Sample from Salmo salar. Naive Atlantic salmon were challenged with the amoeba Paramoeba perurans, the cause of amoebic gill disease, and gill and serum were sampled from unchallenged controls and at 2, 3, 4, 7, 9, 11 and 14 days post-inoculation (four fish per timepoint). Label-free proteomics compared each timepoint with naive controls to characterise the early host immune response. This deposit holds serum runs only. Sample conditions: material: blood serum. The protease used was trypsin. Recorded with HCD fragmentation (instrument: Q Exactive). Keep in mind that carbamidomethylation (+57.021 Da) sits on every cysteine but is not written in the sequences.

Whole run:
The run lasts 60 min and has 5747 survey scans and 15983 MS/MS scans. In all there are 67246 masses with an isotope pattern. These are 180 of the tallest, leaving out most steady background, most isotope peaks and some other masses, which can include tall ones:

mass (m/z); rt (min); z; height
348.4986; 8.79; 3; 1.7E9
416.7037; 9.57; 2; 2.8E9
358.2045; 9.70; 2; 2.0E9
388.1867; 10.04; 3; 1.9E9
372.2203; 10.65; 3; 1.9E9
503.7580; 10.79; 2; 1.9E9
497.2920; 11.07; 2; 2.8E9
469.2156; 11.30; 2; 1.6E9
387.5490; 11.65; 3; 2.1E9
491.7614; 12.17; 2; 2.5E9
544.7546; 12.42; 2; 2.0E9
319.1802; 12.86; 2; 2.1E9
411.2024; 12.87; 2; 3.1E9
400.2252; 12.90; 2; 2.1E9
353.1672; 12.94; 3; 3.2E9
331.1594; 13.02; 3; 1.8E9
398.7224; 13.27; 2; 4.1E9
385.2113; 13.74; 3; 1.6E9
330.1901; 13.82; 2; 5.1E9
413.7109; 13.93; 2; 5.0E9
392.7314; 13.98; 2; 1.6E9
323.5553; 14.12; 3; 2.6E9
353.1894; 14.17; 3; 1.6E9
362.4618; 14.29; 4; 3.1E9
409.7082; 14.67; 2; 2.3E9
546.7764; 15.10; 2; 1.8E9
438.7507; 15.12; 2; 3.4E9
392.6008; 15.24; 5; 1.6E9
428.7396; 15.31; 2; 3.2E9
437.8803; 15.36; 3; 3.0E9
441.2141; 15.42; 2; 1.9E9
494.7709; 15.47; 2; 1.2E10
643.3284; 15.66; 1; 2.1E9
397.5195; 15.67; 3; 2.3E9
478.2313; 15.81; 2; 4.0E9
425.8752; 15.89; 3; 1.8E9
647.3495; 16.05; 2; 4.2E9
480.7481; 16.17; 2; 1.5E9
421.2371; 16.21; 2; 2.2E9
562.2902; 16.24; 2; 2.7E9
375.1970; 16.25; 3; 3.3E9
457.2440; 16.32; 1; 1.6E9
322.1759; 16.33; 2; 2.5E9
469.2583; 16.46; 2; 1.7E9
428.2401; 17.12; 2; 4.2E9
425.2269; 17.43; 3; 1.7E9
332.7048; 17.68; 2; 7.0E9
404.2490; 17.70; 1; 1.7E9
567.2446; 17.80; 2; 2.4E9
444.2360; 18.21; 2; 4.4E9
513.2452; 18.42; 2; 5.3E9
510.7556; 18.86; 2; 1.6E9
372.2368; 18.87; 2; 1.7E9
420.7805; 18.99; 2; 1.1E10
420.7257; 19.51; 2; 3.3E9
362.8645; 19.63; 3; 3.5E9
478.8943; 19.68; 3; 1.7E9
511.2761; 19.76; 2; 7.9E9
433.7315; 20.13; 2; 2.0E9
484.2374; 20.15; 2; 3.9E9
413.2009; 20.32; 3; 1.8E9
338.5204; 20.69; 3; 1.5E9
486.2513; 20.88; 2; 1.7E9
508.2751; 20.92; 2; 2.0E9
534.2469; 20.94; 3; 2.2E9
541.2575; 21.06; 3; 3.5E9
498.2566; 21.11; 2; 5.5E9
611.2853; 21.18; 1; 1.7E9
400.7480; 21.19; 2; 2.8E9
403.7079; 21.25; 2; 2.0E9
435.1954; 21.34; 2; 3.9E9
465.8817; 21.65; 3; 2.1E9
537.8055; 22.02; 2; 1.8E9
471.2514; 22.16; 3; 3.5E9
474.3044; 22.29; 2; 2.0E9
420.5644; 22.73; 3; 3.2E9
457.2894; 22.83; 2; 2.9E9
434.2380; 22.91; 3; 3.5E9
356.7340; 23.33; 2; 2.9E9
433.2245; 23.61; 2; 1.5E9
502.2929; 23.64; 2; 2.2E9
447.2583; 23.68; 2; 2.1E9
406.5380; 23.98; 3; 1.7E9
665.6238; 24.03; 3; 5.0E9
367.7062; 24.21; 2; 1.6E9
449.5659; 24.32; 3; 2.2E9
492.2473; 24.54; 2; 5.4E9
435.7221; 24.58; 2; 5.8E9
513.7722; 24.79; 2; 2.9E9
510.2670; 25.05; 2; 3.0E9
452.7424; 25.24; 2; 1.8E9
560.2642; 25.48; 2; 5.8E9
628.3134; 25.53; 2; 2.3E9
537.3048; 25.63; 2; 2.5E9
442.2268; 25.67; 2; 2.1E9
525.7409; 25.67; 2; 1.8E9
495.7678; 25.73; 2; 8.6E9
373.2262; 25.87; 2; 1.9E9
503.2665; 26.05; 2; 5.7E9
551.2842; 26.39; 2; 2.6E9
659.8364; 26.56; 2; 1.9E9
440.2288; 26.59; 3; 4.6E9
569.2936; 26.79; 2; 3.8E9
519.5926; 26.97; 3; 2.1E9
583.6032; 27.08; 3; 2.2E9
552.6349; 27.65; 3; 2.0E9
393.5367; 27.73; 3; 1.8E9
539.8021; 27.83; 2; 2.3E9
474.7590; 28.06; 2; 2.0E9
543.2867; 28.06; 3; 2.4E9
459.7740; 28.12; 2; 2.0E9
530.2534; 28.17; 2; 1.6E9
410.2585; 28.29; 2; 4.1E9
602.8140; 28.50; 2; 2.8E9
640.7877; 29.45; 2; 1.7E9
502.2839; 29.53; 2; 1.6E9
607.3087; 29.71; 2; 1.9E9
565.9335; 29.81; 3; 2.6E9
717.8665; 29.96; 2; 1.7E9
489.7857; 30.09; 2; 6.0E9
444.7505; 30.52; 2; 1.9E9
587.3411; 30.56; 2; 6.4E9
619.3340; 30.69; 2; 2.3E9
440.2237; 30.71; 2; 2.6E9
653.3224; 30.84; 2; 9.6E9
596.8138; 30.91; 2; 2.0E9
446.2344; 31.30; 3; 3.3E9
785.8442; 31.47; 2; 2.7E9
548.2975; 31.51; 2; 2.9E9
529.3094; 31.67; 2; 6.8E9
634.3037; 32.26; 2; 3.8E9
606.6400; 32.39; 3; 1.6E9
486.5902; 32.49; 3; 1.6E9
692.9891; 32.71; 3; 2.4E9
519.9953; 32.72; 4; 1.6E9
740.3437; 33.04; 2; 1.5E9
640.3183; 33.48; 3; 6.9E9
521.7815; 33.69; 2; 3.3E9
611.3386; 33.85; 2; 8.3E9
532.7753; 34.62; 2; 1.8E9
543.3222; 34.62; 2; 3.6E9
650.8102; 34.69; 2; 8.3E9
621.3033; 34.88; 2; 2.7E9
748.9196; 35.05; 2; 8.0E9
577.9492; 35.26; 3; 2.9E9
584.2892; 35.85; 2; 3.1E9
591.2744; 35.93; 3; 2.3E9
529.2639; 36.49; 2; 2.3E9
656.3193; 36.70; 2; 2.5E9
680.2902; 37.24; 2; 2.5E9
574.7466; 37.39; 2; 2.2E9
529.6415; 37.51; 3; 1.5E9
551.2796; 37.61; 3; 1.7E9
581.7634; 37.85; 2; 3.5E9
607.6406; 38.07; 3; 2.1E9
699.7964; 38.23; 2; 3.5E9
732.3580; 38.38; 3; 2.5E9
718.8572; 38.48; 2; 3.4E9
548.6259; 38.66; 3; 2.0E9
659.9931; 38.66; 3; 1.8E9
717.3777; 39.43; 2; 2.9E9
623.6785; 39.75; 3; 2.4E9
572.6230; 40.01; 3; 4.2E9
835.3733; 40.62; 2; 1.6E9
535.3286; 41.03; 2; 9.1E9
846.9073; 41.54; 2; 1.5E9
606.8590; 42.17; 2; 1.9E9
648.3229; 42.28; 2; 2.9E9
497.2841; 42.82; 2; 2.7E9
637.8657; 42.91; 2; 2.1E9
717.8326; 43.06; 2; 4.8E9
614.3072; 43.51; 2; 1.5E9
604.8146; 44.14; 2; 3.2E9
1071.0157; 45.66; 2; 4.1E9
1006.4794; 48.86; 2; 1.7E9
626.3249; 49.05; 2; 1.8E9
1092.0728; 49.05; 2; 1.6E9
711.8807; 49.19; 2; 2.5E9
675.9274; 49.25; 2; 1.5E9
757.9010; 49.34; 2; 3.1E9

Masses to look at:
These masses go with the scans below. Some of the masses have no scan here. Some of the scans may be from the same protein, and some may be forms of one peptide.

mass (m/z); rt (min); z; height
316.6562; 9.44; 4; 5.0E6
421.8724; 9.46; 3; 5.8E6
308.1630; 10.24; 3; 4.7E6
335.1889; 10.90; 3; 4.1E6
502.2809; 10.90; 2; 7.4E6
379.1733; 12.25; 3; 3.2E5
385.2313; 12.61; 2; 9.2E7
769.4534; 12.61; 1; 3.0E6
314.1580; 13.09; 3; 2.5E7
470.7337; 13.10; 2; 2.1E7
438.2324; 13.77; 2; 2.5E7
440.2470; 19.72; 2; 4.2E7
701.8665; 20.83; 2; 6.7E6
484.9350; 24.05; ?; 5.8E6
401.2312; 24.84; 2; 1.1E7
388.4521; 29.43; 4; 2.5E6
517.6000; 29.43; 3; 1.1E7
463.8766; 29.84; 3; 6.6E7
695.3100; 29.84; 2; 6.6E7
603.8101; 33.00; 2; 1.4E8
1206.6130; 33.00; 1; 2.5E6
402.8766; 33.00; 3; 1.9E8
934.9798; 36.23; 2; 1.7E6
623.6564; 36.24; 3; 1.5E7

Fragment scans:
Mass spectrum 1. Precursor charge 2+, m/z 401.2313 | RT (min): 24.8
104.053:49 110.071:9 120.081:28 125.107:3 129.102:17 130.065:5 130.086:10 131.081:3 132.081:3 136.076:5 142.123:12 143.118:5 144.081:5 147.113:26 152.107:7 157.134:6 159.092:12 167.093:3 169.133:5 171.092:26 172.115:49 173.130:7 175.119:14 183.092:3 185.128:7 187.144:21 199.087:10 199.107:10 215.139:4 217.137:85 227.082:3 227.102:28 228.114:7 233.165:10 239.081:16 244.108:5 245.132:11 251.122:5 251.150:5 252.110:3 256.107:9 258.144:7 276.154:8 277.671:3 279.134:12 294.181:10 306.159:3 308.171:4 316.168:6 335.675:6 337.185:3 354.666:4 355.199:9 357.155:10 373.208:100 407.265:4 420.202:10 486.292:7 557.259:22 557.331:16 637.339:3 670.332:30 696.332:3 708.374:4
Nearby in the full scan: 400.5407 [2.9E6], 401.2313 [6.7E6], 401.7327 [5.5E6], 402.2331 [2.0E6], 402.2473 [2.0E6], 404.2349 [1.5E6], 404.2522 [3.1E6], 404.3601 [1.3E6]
Best match: MLALPEK (98%)
Annotation: y(1) at 147.113 | y(2) at 276.154 | y(3) at 373.208 | y(4) at 486.292 | y(5) at 557.331 | b(2) at 245.132 | b(3) at 316.168 | y(1)-H2O at 129.102 | y(1)-NH3 at 130.086 | y(2)-H2O at 258.144 | y(3)-H2O at 355.199 | b(6)-H2O at 637.339 | a(2) at 217.137 | internal-LA-CO at 157.134 | internal-LA at 185.128 | internal-PE-CO at 199.107 | internal-PE at 227.102 | imm. M at 104.053

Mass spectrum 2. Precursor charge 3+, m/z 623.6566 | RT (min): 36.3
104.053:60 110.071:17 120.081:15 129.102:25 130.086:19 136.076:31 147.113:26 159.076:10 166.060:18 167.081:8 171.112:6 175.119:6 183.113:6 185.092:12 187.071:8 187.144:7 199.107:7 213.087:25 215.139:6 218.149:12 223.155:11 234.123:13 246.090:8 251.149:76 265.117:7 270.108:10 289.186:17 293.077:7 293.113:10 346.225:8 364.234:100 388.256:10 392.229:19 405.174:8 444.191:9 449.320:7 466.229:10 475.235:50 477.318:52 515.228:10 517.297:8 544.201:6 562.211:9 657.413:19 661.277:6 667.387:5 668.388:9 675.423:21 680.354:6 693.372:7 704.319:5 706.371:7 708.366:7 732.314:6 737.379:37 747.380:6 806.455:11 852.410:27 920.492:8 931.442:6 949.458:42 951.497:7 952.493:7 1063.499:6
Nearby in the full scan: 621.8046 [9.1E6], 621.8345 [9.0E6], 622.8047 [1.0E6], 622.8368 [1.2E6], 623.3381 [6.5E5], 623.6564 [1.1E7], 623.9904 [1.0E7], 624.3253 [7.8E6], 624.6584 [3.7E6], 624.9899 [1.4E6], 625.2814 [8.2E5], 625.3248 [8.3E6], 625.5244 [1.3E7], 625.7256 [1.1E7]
Best match: IHILPTMNPDGYEVAAK (99%)
Annotation: y(1) at 147.113 | y(2) at 218.149 | y(3) at 289.186 | y(4) at 388.256 | y(5) at 517.297 | y(6) at 680.354 | y(7) at 737.379 | y(8) at 852.410 | y(9) at 949.458 | y(9)²⁺ at 475.235 | y(10) at 1063.499 | b(2) at 251.149 | b(3) at 364.234 | b(4) at 477.318 | b(6) at 675.423 | b(7) at 806.455 | b(8) at 920.492 | y(1)-H2O at 129.102 | y(1)-NH3 at 130.086 | y(9)-H2O at 931.442 | y(9)-H2O²⁺ at 466.229 | b(3)-H2O at 346.225 | b(6)-H2O at 657.413 | a(2) at 223.155 | a(4) at 449.320 | internal-VA at 171.112 | internal-PD-CO at 185.092 | internal-PT at 199.107 | internal-PD at 213.087 | internal-MN at 246.090 | internal-YE-CO at 265.117 | internal-PDG at 270.108 | internal-YE at 293.113 | internal-PTMN at 444.191 | internal-PDGYE at 562.211 | internal-PDGYEV at 661.277 | imm. M at 104.053 | imm. H at 110.071 | imm. Y at 136.076

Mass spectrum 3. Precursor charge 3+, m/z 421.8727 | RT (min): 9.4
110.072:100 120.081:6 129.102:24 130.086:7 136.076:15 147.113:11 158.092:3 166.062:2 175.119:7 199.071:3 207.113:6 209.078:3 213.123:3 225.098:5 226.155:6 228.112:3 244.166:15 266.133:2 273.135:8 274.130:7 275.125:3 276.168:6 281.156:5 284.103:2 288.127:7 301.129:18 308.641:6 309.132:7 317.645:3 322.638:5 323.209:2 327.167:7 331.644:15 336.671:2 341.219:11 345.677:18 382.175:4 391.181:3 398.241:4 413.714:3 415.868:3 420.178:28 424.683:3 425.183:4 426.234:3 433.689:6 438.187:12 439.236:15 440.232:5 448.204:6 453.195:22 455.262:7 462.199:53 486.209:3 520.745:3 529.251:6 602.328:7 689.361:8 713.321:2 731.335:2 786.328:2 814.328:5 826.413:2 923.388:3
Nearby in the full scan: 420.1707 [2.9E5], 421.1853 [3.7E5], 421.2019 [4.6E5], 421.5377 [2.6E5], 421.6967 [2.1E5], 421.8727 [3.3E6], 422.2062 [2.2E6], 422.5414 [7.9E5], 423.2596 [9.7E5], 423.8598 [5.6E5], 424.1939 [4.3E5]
Best match: HYHHSFGGPPK (99%)
Annotation: y(1) at 147.113 | y(2) at 244.166 | y(3) at 341.219 | y(4) at 398.241 | y(5) at 455.262 | y(6) at 602.328 | y(7) at 689.361 | y(8) at 826.413 | y(8)²⁺ at 413.714 | b(2) at 301.129 | b(3) at 438.187 | b(4)²⁺ at 288.127 | b(5)²⁺ at 331.644 | b(7)²⁺ at 433.689 | b(8) at 923.388 | b(8)²⁺ at 462.199 | y(1)-H2O at 129.102 | y(1)-NH3 at 130.086 | y(2)-H2O at 226.155 | y(3)-H2O at 323.209 | y(7)-NH3²⁺ at 336.671 | b(3)-H2O at 420.178 | b(5)-H2O²⁺ at 322.638 | b(7)-H2O²⁺ at 424.683 | b(8)-H2O²⁺ at 453.195 | a(2) at 273.135 | p-H2O³⁺ at 415.868 | internal-HS at 225.098 | internal-HH at 275.125 | imm. H at 110.072 | imm. F at 120.081 | imm. Y at 136.076

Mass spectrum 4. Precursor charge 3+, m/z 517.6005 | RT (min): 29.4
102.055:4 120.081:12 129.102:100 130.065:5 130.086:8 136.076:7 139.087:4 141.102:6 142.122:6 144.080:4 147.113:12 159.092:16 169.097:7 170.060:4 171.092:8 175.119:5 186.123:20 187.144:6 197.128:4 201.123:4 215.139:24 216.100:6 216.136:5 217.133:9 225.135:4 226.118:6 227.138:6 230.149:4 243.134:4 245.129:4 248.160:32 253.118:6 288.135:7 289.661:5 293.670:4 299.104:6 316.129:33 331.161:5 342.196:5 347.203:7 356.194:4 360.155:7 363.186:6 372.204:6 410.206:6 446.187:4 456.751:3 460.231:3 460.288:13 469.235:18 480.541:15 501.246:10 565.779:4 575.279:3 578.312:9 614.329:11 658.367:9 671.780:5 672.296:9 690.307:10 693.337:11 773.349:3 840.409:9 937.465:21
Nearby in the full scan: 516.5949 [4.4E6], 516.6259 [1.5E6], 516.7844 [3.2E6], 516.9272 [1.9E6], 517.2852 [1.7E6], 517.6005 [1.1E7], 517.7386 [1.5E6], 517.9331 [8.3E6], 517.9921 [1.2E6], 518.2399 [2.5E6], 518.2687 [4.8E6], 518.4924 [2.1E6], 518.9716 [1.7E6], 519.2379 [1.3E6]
Best match: GKWEIPFDSKDTK (99%)
Annotation: y(1) at 147.113 | y(2) at 248.160 | y(3) at 363.186 | y(5) at 578.312 | y(5)²⁺ at 289.661 | y(6) at 693.337 | y(7) at 840.409 | y(8) at 937.465 | y(8)²⁺ at 469.235 | b(2) at 186.123 | b(3) at 372.204 | b(4) at 501.246 | b(5) at 614.329 | b(6)²⁺ at 356.194 | y(1)-H2O at 129.102 | y(1)-NH3 at 130.086 | y(2)-H2O at 230.149 | y(8)-H2O²⁺ at 460.231 | b(2)-NH3 at 169.097 | internal-DSK at 331.161 | internal-PFD at 360.155 | internal-DSKD at 446.187 | internal-PFDSK at 575.279 | internal-PFDSKD at 690.307 | imm. E at 102.055 | imm. F at 120.081 | imm. W at 159.092

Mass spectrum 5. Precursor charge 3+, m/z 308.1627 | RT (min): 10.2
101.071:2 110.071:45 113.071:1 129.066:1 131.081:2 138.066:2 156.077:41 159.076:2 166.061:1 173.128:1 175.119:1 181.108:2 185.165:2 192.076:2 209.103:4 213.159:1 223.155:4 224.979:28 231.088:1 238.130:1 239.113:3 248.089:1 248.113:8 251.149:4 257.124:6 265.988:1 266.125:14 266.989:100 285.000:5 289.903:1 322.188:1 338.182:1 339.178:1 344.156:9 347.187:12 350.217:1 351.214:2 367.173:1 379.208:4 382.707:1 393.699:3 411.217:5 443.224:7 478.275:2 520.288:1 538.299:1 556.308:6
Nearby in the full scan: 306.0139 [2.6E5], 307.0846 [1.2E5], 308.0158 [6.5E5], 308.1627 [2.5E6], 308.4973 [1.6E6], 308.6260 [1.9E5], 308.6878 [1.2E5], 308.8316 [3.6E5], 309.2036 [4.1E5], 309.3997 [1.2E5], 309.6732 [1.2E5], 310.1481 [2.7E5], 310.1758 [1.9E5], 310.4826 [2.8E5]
Best match: HQTQPSPK (30%) / GATDKAGFR (25%)
Another sequence also explains some of the peaks.
Annotation (best match): y(5) at 556.308 | b(2) at 266.125 | b(3) at 367.173 | y(4)-NH3 at 411.217 | y(5)-H2O at 538.299 | b(2)-H2O at 248.113 | b(4)-H2O²⁺ at 239.113 | a(2) at 238.130 | a(3) at 339.178 | imm. Q at 101.071 | imm. H at 110.071

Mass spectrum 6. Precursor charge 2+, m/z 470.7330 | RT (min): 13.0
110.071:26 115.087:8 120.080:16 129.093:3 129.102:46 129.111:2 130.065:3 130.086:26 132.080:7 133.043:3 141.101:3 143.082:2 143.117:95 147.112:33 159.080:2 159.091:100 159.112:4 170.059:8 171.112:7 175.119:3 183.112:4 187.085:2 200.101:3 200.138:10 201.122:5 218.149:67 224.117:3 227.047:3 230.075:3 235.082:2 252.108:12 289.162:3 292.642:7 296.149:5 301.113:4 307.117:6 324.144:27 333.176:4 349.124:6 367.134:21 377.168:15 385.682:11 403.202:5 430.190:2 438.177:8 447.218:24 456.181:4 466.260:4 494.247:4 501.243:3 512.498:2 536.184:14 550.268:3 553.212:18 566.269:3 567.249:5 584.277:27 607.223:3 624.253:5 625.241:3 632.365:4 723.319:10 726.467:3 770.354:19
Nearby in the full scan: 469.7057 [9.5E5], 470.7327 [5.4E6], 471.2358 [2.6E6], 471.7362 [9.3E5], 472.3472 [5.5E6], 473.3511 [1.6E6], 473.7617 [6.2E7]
Best match: GIWHNDAK (99%)
Annotation: y(1) at 147.112 | y(2) at 218.149 | y(3) at 333.176 | y(4) at 447.218 | y(5) at 584.277 | y(5)²⁺ at 292.642 | y(6) at 770.354 | y(6)²⁺ at 385.682 | b(2) at 171.112 | b(4) at 494.247 | b(6) at 723.319 | y(1)-H2O at 129.102 | y(1)-NH3 at 130.086 | y(2)-H2O at 200.138 | y(2)-NH3 at 201.122 | y(4)-NH3 at 430.190 | y(5)-H2O at 566.269 | y(5)-NH3 at 567.249 | y(6)-NH3²⁺ at 377.168 | a(2) at 143.117 | internal-ND at 230.075 | internal-HN at 252.108 | internal-WH-CO at 296.149 | internal-NDA at 301.113 | internal-WH at 324.144 | internal-HND at 367.134 | internal-WHND at 553.212 | imm. H at 110.071 | imm. W at 159.091

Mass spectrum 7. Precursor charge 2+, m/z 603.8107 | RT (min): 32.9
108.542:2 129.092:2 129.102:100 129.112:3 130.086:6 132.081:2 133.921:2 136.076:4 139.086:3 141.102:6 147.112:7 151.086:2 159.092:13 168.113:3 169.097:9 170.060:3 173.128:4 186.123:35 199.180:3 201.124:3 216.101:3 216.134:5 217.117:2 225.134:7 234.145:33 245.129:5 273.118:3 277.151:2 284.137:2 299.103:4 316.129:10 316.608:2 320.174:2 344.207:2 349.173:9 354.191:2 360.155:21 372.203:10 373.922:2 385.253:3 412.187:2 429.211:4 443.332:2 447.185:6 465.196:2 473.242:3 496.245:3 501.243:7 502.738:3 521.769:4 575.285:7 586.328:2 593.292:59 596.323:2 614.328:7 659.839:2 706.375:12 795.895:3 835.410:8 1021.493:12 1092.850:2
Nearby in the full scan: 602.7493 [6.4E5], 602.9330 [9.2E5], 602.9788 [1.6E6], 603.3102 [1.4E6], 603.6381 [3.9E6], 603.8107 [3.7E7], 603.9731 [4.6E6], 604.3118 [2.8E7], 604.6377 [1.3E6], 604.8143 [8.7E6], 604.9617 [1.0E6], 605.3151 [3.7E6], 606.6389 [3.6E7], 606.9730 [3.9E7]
Relative to scan 4, the neutral mass is about 344.17 Da lighter. Shared peaks include scan 4's b(2), b(3), b(4), b(5) and y(1). Shifted by that mass: scan 4's y(5) to 234.145 (y(2) here), y(6) to 349.173 (y(3) here), y(7) to 496.245 (y(4) here), y(8) to 593.292 (y(5) here).
Best match: GKWEIPFDSK (99%)
Annotation: y(1) at 147.112 | y(2) at 234.145 | y(3) at 349.173 | y(4) at 496.245 | y(5) at 593.292 | y(6) at 706.375 | y(7) at 835.410 | y(8) at 1021.493 | b(2) at 186.123 | b(3) at 372.203 | b(4) at 501.243 | b(5) at 614.328 | y(1)-H2O at 129.102 | y(1)-NH3 at 130.086 | y(2)-H2O at 216.134 | y(2)-NH3 at 217.117 | y(5)-H2O at 575.285 | y(8)-NH3²⁺ at 502.738 | b(2)-H2O at 168.113 | b(2)-NH3 at 169.097 | b(3)-H2O at 354.191 | b(5)-H2O at 596.323 | a(3) at 344.207 | internal-PF at 245.129 | internal-WE at 316.129 | internal-PFD at 360.155 | internal-WEI at 429.211 | internal-PFDS at 447.185 | imm. W at 159.092

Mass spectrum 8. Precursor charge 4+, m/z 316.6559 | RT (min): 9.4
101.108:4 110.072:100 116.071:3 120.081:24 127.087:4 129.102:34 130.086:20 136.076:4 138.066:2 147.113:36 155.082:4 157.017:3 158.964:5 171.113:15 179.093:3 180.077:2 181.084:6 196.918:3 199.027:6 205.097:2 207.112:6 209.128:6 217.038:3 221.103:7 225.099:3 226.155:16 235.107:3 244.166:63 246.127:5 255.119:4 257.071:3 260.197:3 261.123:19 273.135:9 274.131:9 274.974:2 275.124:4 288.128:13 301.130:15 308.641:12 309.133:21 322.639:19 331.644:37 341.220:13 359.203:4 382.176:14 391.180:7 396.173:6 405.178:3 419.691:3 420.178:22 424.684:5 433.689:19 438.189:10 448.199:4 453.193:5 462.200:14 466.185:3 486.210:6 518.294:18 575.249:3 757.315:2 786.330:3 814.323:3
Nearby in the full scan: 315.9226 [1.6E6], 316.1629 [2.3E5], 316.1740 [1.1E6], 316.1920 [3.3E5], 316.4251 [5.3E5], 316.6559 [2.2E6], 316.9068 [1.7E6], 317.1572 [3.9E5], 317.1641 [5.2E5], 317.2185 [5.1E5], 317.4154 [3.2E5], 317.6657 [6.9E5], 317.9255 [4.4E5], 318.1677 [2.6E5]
Same neutral mass as scan 3, at another charge and at about the same time. Shared peaks include that scan's b(3), b(4)²⁺, b(5)²⁺, b(7)²⁺, b(8)²⁺, y(1), y(2) and y(3).
Best match: HYHHSFGGPPK (99%)
Annotation: y(1) at 147.113 | y(2) at 244.166 | y(3) at 341.220 | y(3)²⁺ at 171.113 | b(2) at 301.130 | b(3) at 438.189 | b(4) at 575.249 | b(4)²⁺ at 288.128 | b(5)²⁺ at 331.644 | b(6)²⁺ at 405.178 | b(7)²⁺ at 433.689 | b(8)²⁺ at 462.200 | y(1)-H2O at 129.102 | y(1)-NH3 at 130.086 | y(2)-H2O at 226.155 | b(3)-H2O at 420.178 | b(5)-H2O²⁺ at 322.639 | b(6)-H2O²⁺ at 396.173 | b(7)-H2O²⁺ at 424.684 | b(8)-H2O²⁺ at 453.193 | a(2) at 273.135 | internal-GP-CO at 127.087 | internal-GP at 155.082 | internal-FG at 205.097 | internal-SF-CO at 207.112 | internal-HS at 225.099 | internal-SF at 235.107 | internal-HH at 275.124 | imm. K at 101.108 | imm. H at 110.072 | imm. F at 120.081 | imm. Y at 136.076

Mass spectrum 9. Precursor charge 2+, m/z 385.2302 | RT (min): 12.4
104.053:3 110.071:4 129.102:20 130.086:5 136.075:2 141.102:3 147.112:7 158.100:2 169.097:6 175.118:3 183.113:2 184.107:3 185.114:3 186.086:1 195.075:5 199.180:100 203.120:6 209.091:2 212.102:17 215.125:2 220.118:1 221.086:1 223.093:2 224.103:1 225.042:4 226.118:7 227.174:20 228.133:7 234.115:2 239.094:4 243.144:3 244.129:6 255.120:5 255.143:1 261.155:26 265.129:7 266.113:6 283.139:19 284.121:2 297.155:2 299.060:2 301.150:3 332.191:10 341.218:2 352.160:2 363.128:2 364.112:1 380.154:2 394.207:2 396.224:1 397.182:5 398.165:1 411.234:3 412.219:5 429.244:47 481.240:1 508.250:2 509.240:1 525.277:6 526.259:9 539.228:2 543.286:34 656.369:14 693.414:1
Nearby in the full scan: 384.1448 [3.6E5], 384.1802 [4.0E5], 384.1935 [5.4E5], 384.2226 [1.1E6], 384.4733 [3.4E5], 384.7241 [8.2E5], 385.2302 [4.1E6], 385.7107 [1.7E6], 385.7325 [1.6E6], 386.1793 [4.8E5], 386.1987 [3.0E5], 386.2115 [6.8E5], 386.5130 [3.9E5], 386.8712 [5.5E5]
Best match: IINPANK (99%)
Annotation: y(1) at 147.112 | y(2) at 261.155 | y(3) at 332.191 | y(4) at 429.244 | y(4)²⁺ at 215.125 | y(5) at 543.286 | y(6) at 656.369 | b(2) at 227.174 | b(3) at 341.218 | y(1)-H2O at 129.102 | y(1)-NH3 at 130.086 | y(2)-H2O at 243.144 | y(2)-NH3 at 244.129 | y(4)-H2O at 411.234 | y(4)-NH3 at 412.219 | y(5)-NH3 at 526.259 | a(2) at 199.180 | internal-PA-CO at 141.102 | internal-PA at 169.097 | internal-NP-CO at 184.107 | internal-AN at 186.086 | internal-NP at 212.102 | internal-IN at 228.133 | internal-NPA at 283.139 | internal-INPA at 396.224 | internal-NPAN at 397.182

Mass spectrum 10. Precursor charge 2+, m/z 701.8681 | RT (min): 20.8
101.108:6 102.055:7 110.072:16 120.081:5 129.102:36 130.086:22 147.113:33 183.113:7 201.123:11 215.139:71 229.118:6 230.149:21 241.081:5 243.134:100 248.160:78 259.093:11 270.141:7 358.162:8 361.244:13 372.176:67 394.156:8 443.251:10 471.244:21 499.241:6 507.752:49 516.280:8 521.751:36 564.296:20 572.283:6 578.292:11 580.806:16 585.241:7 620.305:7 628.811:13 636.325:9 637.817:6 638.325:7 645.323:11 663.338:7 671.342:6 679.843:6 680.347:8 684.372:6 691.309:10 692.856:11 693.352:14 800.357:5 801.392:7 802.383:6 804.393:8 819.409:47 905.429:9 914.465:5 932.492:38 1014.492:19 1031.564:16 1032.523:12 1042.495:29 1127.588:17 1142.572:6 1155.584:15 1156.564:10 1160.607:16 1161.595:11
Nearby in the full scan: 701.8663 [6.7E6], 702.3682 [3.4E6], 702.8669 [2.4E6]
Best match: no confident match

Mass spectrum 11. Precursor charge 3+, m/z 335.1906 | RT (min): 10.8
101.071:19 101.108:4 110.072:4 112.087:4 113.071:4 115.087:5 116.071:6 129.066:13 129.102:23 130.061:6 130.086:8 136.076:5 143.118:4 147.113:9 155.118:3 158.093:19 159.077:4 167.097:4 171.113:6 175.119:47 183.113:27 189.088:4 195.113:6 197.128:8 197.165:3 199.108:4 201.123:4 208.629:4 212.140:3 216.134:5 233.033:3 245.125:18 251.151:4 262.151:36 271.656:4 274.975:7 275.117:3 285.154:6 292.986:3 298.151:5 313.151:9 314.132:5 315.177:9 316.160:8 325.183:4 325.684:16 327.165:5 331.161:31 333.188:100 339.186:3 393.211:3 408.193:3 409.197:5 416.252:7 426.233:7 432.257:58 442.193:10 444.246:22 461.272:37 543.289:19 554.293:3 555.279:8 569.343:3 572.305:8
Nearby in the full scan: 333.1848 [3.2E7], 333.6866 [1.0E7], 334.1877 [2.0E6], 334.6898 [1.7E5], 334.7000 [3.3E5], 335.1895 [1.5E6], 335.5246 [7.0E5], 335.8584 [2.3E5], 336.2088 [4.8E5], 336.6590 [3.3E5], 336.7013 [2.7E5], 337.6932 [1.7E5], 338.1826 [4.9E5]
Best match: KSDLQVASR (99%)
Annotation: y(1) at 175.119 | y(2) at 262.151 | y(3) at 333.188 | y(3)²⁺ at 167.097 | y(4) at 432.257 | b(2) at 216.134 | b(3) at 331.161 | b(4) at 444.246 | b(5) at 572.305 | y(1)-NH3 at 158.093 | y(2)-NH3 at 245.125 | y(3)-H2O at 315.177 | y(3)-NH3 at 316.160 | y(5)-NH3 at 543.289 | y(5)-H2O²⁺ at 271.656 | b(2)-NH3 at 199.108 | b(3)-H2O at 313.151 | b(3)-NH3 at 314.132 | b(4)-H2O at 426.233 | b(5)-H2O at 554.293 | b(5)-NH3 at 555.279 | a(1) at 101.108 | a(4) at 416.252 | internal-VA-CO at 143.118 | internal-AS at 159.077 | internal-VA at 171.113 | imm. Q at 101.071 | imm. R-NH3 at 112.087

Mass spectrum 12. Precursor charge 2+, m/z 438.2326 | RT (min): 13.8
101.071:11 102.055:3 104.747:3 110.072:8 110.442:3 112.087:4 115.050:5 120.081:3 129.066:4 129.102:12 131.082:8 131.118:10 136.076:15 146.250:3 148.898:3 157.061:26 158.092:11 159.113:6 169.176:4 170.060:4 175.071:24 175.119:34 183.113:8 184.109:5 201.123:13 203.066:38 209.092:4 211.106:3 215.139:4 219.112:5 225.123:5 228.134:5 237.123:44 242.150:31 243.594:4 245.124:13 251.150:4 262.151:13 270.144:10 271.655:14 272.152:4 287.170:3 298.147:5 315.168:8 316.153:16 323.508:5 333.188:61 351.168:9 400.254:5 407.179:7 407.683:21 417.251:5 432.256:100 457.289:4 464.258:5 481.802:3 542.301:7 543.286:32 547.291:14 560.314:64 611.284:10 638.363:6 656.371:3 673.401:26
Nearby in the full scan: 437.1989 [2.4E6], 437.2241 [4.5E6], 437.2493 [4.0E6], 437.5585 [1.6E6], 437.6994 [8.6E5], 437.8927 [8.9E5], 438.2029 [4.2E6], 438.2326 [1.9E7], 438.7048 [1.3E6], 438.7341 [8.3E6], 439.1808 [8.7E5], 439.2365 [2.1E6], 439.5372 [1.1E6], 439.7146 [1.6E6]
Compared with scan 11, the neutral mass is about 128.10 Da lighter. The peaks in common include scan 11's y(1), y(2), y(3) and y(4). Moved by the same mass: scan 11's b(3) to 203.066 (b(2) here), b(4) to 316.153 (b(3) here).
Best match: SDLQVASR (99%)
Annotation: y(1) at 175.119 | y(2) at 262.151 | y(3) at 333.188 | y(4) at 432.256 | y(5) at 560.314 | y(6) at 673.401 | b(2) at 203.066 | b(3) at 316.153 | y(1)-NH3 at 158.092 | y(2)-NH3 at 245.124 | y(5)-H2O at 542.301 | y(5)-H2O²⁺ at 271.655 | y(6)-NH3 at 656.371 | a(2) at 175.071 | internal-QV at 228.134 | internal-LQ at 242.150 | imm. Q at 101.071 | imm. R-NH3 at 112.087

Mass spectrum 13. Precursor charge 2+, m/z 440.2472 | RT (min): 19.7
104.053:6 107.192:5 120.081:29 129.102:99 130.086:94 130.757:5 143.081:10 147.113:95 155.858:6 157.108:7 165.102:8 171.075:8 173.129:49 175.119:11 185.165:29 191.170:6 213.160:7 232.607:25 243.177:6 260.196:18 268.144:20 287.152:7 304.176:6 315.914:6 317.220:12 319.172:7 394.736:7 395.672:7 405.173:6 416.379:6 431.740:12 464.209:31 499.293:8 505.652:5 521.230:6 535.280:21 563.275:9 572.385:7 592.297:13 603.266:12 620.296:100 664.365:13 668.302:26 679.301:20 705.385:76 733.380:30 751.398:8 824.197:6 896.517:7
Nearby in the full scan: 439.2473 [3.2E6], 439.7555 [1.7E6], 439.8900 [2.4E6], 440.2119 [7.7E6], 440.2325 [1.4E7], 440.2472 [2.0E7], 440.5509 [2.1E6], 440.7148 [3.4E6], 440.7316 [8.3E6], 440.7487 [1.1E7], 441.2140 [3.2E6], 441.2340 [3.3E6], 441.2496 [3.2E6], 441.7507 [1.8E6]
Best match: RFCVGLK (98%)
Annotation: y(1) at 147.113 | y(2) at 260.196 | y(3) at 317.220 | b(2) at 304.176 | b(3) at 464.209 | b(4) at 563.275 | b(5) at 620.296 | b(6) at 733.380 | y(1)-H2O at 129.102 | y(1)-NH3 at 130.086 | b(2)-NH3 at 287.152 | b(5)-NH3 at 603.266 | a(4) at 535.280 | a(5) at 592.297 | a(6) at 705.385 | imm. F at 120.081

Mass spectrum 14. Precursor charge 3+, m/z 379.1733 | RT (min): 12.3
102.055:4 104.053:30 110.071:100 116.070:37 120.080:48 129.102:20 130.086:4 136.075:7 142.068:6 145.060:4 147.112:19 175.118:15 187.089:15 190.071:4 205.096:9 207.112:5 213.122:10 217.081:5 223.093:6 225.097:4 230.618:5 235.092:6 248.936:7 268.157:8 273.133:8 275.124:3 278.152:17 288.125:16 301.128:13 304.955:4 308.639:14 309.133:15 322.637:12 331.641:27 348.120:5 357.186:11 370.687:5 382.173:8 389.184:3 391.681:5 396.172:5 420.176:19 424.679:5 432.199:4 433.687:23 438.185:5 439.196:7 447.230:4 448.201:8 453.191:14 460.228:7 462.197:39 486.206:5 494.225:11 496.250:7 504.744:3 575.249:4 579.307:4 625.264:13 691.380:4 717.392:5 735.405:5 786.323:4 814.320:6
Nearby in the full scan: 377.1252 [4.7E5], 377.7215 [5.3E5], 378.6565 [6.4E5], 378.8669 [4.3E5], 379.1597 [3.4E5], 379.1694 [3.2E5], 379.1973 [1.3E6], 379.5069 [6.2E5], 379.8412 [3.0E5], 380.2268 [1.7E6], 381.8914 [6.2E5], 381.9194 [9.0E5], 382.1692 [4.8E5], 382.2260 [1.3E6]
Compared with scan 8, this peptide measures about 128.10 Da lighter. The peaks in common include that scan's b(2), b(3), b(4), b(4)²⁺, b(5)²⁺, b(7)²⁺ and b(8)²⁺. Shifted by that mass: that scan's y(2) to 116.070 (y(1) here), y(3) to 213.122 (y(2) here).
Best match: HYHHSFGGPP (99%)
Annotation: y(1) at 116.070 | y(2) at 213.122 | b(2) at 301.128 | b(3) at 438.185 | b(4) at 575.249 | b(4)²⁺ at 288.125 | b(5)²⁺ at 331.641 | b(7)²⁺ at 433.687 | b(8)²⁺ at 462.197 | b(3)-H2O at 420.176 | b(5)-H2O²⁺ at 322.637 | b(6)-H2O²⁺ at 396.172 | b(7)-H2O²⁺ at 424.679 | b(8)-H2O²⁺ at 453.191 | a(2) at 273.133 | internal-FG at 205.096 | internal-HS at 225.097 | internal-HH at 275.124 | imm. H at 110.071 | imm. F at 120.080 | imm. Y at 136.075

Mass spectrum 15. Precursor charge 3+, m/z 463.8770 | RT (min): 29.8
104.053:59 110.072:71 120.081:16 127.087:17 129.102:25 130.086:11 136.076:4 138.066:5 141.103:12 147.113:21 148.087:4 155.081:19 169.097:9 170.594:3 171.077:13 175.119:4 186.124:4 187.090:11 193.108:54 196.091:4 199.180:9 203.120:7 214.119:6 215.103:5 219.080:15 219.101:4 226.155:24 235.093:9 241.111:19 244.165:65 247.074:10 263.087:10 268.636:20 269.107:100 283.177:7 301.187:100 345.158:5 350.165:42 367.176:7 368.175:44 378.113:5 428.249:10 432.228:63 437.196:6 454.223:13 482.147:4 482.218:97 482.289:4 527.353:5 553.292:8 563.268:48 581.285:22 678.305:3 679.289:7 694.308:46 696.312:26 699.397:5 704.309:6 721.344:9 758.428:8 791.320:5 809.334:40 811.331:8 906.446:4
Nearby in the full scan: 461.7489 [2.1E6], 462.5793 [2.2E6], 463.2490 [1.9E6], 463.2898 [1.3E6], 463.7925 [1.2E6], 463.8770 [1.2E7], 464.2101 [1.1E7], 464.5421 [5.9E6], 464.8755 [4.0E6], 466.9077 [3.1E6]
Best match: HMVNVDMMMGPK (99%)
Annotation: y(1) at 147.113 | y(2) at 244.165 | y(3) at 301.187 | y(4) at 432.228 | y(5) at 563.268 | y(6) at 694.308 | y(7) at 809.334 | b(2) at 269.107 | b(3) at 368.175 | b(4) at 482.218 | b(5) at 581.285 | b(6) at 696.312 | y(1)-H2O at 129.102 | y(1)-NH3 at 130.086 | y(2)-H2O at 226.155 | y(3)-H2O at 283.177 | y(7)-H2O at 791.320 | b(3)-H2O at 350.165 | b(6)-H2O at 678.305 | b(6)-NH3 at 679.289 | a(2) at 241.111 | a(4) at 454.223 | a(5) at 553.292 | internal-GP-CO at 127.087 | internal-GP at 155.081 | internal-VN-CO at 186.124 | internal-VN at 214.119 | internal-VD at 215.103 | internal-DM-CO at 219.080 | internal-MM-CO at 235.093 | internal-DM at 247.074 | internal-MM at 263.087 | internal-MVN at 345.158 | internal-DMM at 378.113 | imm. M at 104.053 | imm. H at 110.072

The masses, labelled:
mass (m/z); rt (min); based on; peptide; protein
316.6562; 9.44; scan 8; HYHHSFGGPPK; Alpha-2-antiplasmin isoform X1 (A0ABM3DLQ9)
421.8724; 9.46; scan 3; HYHHSFGGPPK; Alpha-2-antiplasmin isoform X1 (A0ABM3DLQ9)
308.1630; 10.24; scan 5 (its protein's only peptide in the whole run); HQTQPSPK (only a guess); Unconventional myosin-IXb isoform X1 (A0A1S3R6N0), if the peptide is right (rests on one peptide)
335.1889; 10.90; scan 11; KSDLQVASR; Alpha-2-antiplasmin isoform X1 (A0ABM3DLQ9)
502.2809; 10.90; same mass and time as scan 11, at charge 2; KSDLQVASR; Alpha-2-antiplasmin isoform X1 (A0ABM3DLQ9)
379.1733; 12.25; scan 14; HYHHSFGGPP; Alpha-2-antiplasmin isoform X1 (A0ABM3DLQ9)
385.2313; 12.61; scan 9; IINPANK; Thyroxine-binding globulin (A0A1S3NL72)
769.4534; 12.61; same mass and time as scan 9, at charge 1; IINPANK; Thyroxine-binding globulin (A0A1S3NL72)
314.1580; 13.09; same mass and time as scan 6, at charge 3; GIWHNDAK; ckm2
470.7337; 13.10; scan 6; GIWHNDAK; ckm2
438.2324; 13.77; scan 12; SDLQVASR; Alpha-2-antiplasmin isoform X1 (A0ABM3DLQ9)
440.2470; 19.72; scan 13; RFCVGLK; ckm2
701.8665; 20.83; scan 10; not assigned; -
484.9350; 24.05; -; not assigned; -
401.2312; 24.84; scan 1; MLALPEK; Thyroxine-binding globulin (A0A1S3NL72)
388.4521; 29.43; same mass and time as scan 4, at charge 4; GKWEIPFDSKDTK; Thyroxine-binding globulin (A0A1S3NL72)
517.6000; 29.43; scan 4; GKWEIPFDSKDTK; Thyroxine-binding globulin (A0A1S3NL72)
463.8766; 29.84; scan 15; HMVNVDMMMGPK; Alpha-2-antiplasmin isoform X1 (A0ABM3DLQ9)
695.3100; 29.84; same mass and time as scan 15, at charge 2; HMVNVDMMMGPK; Alpha-2-antiplasmin isoform X1 (A0ABM3DLQ9)
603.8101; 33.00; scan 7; GKWEIPFDSK; Thyroxine-binding globulin (A0A1S3NL72)
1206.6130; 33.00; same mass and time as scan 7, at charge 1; GKWEIPFDSK; Thyroxine-binding globulin (A0A1S3NL72)
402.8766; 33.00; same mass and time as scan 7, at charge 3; GKWEIPFDSK; Thyroxine-binding globulin (A0A1S3NL72)
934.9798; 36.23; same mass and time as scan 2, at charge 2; IHILPTMNPDGYEVAAK; cpn1
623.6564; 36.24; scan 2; IHILPTMNPDGYEVAAK; cpn1

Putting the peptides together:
- Scans 1, 4, 7 and 9: 4 peptides of Thyroxine-binding globulin (LOC106580072, A0A1S3NL72). These scans cover residues 235-247, 294-300 and 432-438 of its 438 residues.
- Scans 3, 8, 11, 12, 14 and 15: 5 peptides of Alpha-2-antiplasmin isoform X1 (LOC106581172, A0ABM3DLQ9). These scans cover residues 184-192, 283-294 and 487-497 of its 497 residues.
- Scans 6 and 13: 2 peptides of creatine kinase (ckm2, B5DGP0). These scans cover residues 216-223 and 252-258 of its 381 residues.